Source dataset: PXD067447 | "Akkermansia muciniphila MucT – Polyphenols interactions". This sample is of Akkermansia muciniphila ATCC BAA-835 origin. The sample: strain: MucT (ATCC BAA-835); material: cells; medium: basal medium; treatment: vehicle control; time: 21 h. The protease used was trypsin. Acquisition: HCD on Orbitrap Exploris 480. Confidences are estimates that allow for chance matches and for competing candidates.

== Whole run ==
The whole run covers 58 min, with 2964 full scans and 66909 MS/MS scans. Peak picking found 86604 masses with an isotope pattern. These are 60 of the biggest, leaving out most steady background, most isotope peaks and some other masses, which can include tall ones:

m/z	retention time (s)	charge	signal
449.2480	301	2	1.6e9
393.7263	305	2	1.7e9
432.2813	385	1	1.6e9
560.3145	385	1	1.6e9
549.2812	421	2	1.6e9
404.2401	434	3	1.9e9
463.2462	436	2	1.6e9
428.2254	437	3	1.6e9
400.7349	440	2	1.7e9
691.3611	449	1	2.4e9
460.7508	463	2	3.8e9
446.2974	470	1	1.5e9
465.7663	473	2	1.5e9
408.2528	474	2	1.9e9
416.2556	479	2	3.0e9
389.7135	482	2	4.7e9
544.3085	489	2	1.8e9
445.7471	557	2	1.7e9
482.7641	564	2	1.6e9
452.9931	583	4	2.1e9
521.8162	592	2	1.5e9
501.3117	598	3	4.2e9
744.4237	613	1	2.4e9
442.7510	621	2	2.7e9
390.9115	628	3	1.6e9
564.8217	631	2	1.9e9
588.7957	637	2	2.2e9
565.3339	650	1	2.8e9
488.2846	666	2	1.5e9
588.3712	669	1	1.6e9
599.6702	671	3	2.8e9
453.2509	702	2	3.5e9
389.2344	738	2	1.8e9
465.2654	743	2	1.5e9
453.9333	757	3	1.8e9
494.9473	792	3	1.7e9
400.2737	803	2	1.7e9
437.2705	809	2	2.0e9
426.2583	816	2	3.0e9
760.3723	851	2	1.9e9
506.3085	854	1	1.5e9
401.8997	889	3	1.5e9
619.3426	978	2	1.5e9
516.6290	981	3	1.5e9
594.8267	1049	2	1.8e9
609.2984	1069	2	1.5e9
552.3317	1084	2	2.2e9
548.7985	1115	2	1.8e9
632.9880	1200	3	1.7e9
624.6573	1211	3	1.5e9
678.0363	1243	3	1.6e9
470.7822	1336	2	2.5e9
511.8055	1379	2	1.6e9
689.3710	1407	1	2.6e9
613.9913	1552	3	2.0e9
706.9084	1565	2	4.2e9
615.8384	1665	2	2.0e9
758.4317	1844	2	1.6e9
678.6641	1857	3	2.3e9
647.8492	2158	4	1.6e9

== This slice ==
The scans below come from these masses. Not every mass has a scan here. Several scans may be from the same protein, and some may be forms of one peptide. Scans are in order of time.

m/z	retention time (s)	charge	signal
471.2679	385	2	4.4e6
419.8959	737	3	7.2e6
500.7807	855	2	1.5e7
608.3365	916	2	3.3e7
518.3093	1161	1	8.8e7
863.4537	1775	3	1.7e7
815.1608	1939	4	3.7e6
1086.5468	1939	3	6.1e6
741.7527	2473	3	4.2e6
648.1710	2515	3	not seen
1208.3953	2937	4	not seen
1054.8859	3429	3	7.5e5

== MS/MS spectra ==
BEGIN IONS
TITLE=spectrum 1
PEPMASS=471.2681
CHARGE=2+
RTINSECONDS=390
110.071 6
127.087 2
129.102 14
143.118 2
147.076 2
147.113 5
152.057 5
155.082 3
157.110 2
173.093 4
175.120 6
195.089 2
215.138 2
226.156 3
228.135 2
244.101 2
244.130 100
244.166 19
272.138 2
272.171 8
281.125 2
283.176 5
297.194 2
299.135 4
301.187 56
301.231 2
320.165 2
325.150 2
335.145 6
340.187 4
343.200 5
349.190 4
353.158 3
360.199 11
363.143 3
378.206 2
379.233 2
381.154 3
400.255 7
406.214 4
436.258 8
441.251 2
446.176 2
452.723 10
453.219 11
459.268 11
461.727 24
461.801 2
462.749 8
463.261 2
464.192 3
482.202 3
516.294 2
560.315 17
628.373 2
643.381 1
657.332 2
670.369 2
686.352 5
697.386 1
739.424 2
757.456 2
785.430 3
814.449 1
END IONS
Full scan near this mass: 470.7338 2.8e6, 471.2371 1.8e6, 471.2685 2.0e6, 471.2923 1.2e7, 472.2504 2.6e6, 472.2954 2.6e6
Annotated peaks:
175.120 → y1
686.352 → y7
785.430 → y8
157.110 → y1-H2O
462.749 → parent-NH3 2+
Candidate: RVPAGQSAR [70%]
Source protein: Aerotolerance regulator N-terminal domain-containing protein (Amuc_1165, B2URA5), if the peptide is right

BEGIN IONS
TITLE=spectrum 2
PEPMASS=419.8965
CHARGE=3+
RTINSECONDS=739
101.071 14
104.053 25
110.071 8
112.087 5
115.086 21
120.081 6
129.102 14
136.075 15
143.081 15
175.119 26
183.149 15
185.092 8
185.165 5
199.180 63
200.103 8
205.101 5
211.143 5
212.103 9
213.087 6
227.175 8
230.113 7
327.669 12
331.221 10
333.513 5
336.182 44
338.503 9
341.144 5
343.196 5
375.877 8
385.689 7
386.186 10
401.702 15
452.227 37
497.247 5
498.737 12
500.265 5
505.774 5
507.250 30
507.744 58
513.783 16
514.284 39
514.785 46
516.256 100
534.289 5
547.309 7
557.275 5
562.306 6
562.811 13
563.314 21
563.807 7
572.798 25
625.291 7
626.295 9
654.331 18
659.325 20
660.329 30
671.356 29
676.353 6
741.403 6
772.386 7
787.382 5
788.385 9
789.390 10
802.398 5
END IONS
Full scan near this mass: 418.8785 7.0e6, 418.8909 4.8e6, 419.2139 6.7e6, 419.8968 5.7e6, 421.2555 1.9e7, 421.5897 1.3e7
Annotated peaks:
175.119 → y1
331.221 → y2
671.356 → y6
336.182 → y6 2+
802.398 → y7
401.702 → y7 2+
452.227 → y8 2+
516.256 → y9 2+
572.798 → y10 2+
227.175 → b2
741.403 → b7
557.275 → y5-NH3
654.331 → y6-NH3
327.669 → y6-NH3 2+
507.250 → y9-H2O 2+
507.744 → y9-NH3 2+
199.180 → a2
212.103 → internal PGG
230.113 → internal QT
341.144 → internal PGGE
343.196 → internal IQT
497.247 → internal PGGER
101.071 → imm Q
104.053 → imm M
112.087 → imm R-NH3
Candidate: LIQTMPGGERR [99%]
Source protein: Aerotolerance regulator N-terminal domain-containing protein (Amuc_1165, B2URA5)

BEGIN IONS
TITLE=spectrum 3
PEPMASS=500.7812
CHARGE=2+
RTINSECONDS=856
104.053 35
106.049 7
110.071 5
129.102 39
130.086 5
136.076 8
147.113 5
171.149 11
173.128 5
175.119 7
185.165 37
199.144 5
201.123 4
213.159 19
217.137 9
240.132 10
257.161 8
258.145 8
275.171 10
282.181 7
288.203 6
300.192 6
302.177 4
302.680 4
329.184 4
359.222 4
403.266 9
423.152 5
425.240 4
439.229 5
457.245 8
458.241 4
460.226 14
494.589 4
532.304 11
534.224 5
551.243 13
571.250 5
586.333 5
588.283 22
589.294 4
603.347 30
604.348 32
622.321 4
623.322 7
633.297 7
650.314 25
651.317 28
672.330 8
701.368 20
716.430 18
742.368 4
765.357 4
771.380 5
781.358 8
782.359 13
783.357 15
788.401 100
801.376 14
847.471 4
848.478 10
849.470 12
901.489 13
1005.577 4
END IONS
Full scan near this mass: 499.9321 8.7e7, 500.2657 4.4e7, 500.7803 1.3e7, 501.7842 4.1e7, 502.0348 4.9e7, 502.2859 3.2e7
Annotated peaks:
175.119 → y1
460.226 → y4
588.283 → y5
701.368 → y6
788.401 → y7
901.489 → y8
213.159 → b2
300.192 → b3
771.380 → y7-NH3
282.181 → b3-H2O
185.165 → a2
329.184 → internal SLQ
Candidate: VLSLQNGNR [99%]
Source protein: Nitroreductase (Amuc_2097, B2UPM8)
Apparently also in the isolation window: KSDYGVMLAEKQK (3+, m/z 499.60): y1 147.113, y2 275.171, y3 403.266, b5 551.243, y5 603.347, b6 650.314, y6 716.430, b7 781.358, y7 847.471

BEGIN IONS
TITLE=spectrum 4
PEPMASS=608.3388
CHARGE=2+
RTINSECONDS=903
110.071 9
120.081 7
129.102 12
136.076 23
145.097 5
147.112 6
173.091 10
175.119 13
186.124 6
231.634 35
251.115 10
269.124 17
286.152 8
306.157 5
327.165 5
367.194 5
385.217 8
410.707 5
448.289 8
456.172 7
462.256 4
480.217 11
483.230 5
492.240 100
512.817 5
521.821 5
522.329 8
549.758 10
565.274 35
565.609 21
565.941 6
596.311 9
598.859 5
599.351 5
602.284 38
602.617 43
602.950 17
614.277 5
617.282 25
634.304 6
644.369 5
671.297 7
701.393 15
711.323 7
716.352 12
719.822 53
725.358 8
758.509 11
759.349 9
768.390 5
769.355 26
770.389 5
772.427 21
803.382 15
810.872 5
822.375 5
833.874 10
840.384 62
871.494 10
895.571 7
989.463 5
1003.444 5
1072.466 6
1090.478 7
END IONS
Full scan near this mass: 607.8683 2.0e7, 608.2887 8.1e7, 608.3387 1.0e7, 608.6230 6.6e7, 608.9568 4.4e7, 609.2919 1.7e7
Annotated peaks:
175.119 → y1
644.369 → y6
701.393 → y7
772.427 → y8
871.494 → y9
173.091 → b2
327.165 → b4-H2O
145.097 → a2
Candidate: TATAVAGPTGITR [90%]
Source protein: Aerotolerance regulator N-terminal domain-containing protein (Amuc_1165, B2URA5)
Apparently also in the isolation window: ERVPNEDYSVGDRMR (3+, m/z 608.29): y2 306.157, b3 385.217, y3 462.256, b5 596.311, y5 634.304, b6 725.358, b7 840.384, b8 1003.444, b9 1090.478

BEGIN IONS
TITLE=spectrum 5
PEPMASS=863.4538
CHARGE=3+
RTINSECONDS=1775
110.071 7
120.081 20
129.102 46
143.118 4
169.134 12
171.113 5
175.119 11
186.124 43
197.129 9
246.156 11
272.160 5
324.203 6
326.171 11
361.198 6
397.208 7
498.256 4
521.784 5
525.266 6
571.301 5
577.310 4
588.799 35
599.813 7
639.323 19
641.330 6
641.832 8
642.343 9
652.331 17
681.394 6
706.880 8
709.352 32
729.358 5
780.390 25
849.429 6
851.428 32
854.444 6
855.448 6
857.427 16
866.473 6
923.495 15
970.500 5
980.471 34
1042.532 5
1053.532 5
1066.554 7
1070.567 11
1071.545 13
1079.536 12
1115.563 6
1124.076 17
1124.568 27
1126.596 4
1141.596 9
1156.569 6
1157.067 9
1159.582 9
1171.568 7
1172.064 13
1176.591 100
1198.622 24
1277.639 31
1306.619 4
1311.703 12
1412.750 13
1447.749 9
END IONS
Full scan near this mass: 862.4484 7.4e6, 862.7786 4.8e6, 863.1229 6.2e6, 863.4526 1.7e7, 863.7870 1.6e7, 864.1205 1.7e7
Annotated peaks:
175.119 → y1
361.198 → y2
498.256 → y3
652.331 → y5
709.352 → y6
780.390 → y7
851.428 → y8
980.471 → y9
1079.536 → y10
1176.591 → y11
588.799 → y11 2+
1277.639 → y12
639.323 → y12 2+
1447.749 → y14
1124.076 → y22 2+
681.394 → b7
866.473 → b9
923.495 → b10
1070.567 → b11
1141.596 → b12
571.301 → b12 2+
1198.622 → b13
599.813 → b13 2+
1311.703 → b14
1412.750 → b15
706.880 → b15 2+
1115.563 → y22-NH3 2+
324.203 → b4-H2O
1053.532 → b11-NH3
1124.568 → b12-NH3
129.102 → a2
186.124 → a3
143.118 → internal GI-CO
169.134 → internal PV-CO
171.113 → internal GI
197.129 → internal PV
272.160 → internal GIT
326.171 → internal PVE
397.208 → internal PVEA
525.266 → internal PLENA
110.071 → imm H
120.081 → imm F
Candidate: GVGKPLENAGFAGITPVEAAGPGHWR [99%]
Source protein: Aerotolerance regulator N-terminal domain-containing protein (Amuc_1165, B2URA5)

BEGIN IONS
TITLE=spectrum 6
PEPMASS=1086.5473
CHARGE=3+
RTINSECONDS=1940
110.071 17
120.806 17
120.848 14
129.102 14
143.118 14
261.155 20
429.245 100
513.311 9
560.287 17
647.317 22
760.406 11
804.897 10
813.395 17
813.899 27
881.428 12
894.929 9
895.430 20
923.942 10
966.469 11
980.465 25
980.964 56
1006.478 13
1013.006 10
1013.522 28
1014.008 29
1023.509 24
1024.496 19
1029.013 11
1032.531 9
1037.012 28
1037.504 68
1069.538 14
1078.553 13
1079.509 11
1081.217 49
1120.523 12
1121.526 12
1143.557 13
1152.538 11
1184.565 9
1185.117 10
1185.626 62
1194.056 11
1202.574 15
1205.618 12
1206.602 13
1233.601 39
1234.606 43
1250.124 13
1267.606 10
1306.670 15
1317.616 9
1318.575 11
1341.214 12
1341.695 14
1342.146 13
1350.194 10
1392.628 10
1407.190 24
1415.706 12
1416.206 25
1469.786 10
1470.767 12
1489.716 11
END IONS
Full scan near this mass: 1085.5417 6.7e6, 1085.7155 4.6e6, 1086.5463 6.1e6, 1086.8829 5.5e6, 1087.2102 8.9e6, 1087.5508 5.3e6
Annotated peaks:
261.155 → y3
429.245 → y5
560.287 → y6
647.317 → y7
760.406 → y8
1185.626 → y13
1469.786 → y16
1013.006 → y21 2+
1069.538 → y22 2+
1006.478 → b8
1120.523 → b9
1233.601 → b10
813.395 → b14 2+
894.929 → b15 2+
980.465 → b17 2+
1037.012 → b18 2+
129.102 → y1-H2O
804.897 → b14-NH3 2+
1184.565 → b22-NH3 2+
110.071 → imm H
813.899 → b14 2+ M+1
895.430 → b15 2+ M+1
980.964 → b17 2+ M+1
1121.526 → b9 M+1
1234.606 → b10 M+1
Candidate: RFMQSVQENLPGTHYGNLPGGTLLSMPAGGK [90%]
Source protein: Aerotolerance regulator N-terminal domain-containing protein (Amuc_1165, B2URA5)

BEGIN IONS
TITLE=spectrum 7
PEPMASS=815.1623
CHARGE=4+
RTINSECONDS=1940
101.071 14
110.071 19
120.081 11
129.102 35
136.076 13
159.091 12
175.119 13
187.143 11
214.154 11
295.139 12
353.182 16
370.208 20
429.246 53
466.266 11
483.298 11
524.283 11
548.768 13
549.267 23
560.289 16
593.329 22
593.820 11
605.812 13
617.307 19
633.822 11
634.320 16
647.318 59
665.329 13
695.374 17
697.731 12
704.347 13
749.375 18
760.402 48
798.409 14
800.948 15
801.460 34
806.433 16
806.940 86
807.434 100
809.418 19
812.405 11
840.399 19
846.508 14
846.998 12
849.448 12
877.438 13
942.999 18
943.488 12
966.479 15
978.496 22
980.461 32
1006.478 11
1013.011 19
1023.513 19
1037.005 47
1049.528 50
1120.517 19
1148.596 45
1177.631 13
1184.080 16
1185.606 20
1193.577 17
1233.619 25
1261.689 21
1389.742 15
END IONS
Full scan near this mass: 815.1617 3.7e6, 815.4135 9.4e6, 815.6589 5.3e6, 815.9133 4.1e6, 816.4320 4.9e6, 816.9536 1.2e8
Same neutral mass as scan 6, in a different charge state and at about the same time. Recurring here: scan 6's b10, b17 2+, b18 2+, y5, y6, y7, y8 and y21 2+.
Annotated peaks:
429.246 → y5
560.289 → y6
647.318 → y7
760.402 → y8
1013.011 → y21 2+
749.375 → b6
877.438 → b7
1006.478 → b8
1120.517 → b9
1233.619 → b10
617.307 → b10 2+
980.461 → b17 2+
1037.005 → b18 2+
129.102 → y1-H2O
1184.080 → b22-H2O 2+
101.071 → imm Q
110.071 → imm H
120.081 → imm F
136.076 → imm Y
Candidate: RFMQSVQENLPGTHYGNLPGGTLLSMPAGGK [90%]
Source protein: Aerotolerance regulator N-terminal domain-containing protein (Amuc_1165, B2URA5)

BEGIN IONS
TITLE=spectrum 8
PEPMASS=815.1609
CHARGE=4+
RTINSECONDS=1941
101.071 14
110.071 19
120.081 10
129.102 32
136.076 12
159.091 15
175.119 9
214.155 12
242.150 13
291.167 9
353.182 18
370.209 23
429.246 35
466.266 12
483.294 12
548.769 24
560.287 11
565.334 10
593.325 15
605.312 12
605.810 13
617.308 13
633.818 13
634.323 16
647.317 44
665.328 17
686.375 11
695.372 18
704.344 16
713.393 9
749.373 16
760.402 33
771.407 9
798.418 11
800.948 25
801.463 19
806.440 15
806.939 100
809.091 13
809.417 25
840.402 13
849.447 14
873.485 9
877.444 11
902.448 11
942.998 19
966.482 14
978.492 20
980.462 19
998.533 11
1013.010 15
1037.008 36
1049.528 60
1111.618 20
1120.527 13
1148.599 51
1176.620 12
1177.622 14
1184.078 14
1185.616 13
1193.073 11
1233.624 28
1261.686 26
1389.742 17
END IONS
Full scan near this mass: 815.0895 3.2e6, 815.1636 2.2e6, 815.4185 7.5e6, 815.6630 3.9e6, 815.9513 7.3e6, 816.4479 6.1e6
Same neutral mass as scan 6, in a different charge state and at about the same time. Shared peaks include scan 6's b17 2+, b18 2+, y5, y6, y7, y8, y13 and y21 2+.
Annotated peaks:
429.246 → y5
560.287 → y6
647.317 → y7
760.402 → y8
873.485 → y9
1185.616 → y13
593.325 → y13 2+
1013.010 → y21 2+
749.373 → b6
877.444 → b7
1120.527 → b9
1233.624 → b10
617.308 → b10 2+
980.462 → b17 2+
1037.008 → b18 2+
1193.073 → b22 2+
129.102 → y1-H2O
1184.078 → b22-H2O 2+
101.071 → imm Q
110.071 → imm H
120.081 → imm F
136.076 → imm Y
Candidate: RFMQSVQENLPGTHYGNLPGGTLLSMPAGGK [90%]
Source protein: Aerotolerance regulator N-terminal domain-containing protein (Amuc_1165, B2URA5)
Apparently also in the isolation window: RNGNVYPTHGLGPIAQYMNLAR (3+, m/z 814.75): y1 175.119, b6 704.344, b8 902.448, y8 966.482, y10 1176.620

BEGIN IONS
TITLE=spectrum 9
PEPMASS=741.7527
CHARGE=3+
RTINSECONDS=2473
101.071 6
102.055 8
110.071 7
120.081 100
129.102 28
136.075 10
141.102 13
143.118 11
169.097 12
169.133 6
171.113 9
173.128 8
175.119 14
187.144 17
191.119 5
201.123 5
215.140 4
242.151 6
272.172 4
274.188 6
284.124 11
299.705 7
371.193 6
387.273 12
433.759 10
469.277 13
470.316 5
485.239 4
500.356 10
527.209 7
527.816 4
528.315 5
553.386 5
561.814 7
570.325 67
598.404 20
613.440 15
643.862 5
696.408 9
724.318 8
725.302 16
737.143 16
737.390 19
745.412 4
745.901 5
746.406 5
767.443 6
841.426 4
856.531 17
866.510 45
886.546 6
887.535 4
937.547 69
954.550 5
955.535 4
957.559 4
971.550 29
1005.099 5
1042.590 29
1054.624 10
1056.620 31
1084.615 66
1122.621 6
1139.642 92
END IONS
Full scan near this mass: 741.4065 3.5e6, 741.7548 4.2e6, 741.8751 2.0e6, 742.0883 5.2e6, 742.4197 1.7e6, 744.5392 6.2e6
Annotated peaks:
175.119 → y1
274.188 → y2
387.273 → y3
500.356 → y4
613.440 → y5
856.531 → y7
971.550 → y8
1042.590 → y9
1139.642 → y10
570.325 → y10 2+
643.862 → y11 2+
171.113 → b2
553.386 → b5
866.510 → b8
433.759 → b8 2+
937.547 → b9
469.277 → b9 2+
1084.615 → b10
1122.621 → y10-NH3
561.814 → y10-NH3 2+
143.118 → a2
1056.620 → a10
141.102 → internal PA-CO
169.097 → internal PA
284.124 → internal PAD
527.209 → internal PADNE
102.055 → imm E
120.081 → imm F
Candidate: AVLRLPTDAFPADNELLLVR [99%]
Source protein: Aerotolerance regulator N-terminal domain-containing protein (Amuc_1165, B2URA5)

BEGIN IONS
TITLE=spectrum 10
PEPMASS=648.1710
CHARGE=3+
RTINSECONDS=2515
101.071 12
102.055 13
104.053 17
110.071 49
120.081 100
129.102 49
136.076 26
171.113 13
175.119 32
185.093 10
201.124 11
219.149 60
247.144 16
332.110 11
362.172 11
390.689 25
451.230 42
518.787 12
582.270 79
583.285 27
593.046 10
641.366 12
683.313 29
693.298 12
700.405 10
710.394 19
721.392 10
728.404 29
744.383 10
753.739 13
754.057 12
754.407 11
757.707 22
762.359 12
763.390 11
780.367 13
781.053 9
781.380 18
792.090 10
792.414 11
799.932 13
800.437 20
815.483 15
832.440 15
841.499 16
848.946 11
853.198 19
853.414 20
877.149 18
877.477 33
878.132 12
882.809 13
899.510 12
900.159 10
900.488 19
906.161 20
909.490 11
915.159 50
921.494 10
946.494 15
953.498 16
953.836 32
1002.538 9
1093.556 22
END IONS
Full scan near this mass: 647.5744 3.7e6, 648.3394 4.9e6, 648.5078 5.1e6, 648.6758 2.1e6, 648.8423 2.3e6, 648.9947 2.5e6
Annotated peaks: none
Candidate: no peptide assigned

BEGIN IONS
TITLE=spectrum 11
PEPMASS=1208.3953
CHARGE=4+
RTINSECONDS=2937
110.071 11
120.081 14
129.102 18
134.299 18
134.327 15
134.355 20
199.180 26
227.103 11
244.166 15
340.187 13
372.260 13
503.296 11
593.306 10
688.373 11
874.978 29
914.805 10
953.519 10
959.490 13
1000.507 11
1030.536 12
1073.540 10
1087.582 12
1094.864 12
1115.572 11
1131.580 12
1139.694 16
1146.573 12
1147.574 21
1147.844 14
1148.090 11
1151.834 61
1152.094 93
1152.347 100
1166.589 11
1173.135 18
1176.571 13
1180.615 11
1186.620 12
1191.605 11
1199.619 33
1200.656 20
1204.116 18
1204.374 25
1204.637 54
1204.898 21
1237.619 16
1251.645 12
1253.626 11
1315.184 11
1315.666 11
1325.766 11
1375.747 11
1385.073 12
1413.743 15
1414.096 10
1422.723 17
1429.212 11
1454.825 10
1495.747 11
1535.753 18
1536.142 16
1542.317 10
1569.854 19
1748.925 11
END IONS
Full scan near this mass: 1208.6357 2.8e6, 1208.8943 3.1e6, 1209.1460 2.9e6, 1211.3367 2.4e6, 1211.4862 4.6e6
Annotated peaks: none
Candidate: unknown

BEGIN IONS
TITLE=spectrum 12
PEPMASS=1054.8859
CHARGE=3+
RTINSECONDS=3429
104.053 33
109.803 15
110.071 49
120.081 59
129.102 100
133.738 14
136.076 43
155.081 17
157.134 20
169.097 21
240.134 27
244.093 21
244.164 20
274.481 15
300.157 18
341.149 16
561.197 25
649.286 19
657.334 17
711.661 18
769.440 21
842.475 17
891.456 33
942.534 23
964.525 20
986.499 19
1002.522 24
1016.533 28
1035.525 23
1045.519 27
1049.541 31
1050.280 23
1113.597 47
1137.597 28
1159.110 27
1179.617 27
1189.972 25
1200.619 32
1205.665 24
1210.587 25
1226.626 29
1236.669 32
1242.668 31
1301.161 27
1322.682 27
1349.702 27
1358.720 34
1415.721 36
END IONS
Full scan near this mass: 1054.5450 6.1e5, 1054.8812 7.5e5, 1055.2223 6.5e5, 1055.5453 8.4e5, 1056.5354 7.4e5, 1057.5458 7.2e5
Annotated peaks: none
Candidate: unidentified

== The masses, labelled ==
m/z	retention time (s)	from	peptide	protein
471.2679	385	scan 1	RVPAGQSAR (uncertain)	Aerotolerance regulator N-terminal domain-containing protein (B2URA5), if the peptide is right
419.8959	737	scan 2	LIQTMPGGERR	Aerotolerance regulator N-terminal domain-containing protein (B2URA5)
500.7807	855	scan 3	VLSLQNGNR	Nitroreductase (B2UPM8)
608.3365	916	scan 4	TATAVAGPTGITR	Aerotolerance regulator N-terminal domain-containing protein (B2URA5)
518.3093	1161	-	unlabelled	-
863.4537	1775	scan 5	GVGKPLENAGFAGITPVEAAGPGHWR	Aerotolerance regulator N-terminal domain-containing protein (B2URA5)
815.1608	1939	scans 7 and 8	RFMQSVQENLPGTHYGNLPGGTLLSMPAGGK	Aerotolerance regulator N-terminal domain-containing protein (B2URA5)
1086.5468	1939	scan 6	RFMQSVQENLPGTHYGNLPGGTLLSMPAGGK	Aerotolerance regulator N-terminal domain-containing protein (B2URA5)
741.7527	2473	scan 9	AVLRLPTDAFPADNELLLVR	Aerotolerance regulator N-terminal domain-containing protein (B2URA5)
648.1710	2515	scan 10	unlabelled	-
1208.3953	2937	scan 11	unlabelled	-
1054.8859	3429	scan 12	unlabelled	-

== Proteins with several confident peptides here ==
- Scans 2, 4, 5, 6, 7, 8 and 9: 5 peptides of Aerotolerance regulator N-terminal domain-containing protein (Amuc_1165, B2URA5). These scans cover residues 171-183, 200-225, 276-295 and 439-480 of its 575 residues. Scan 1 may belong here too.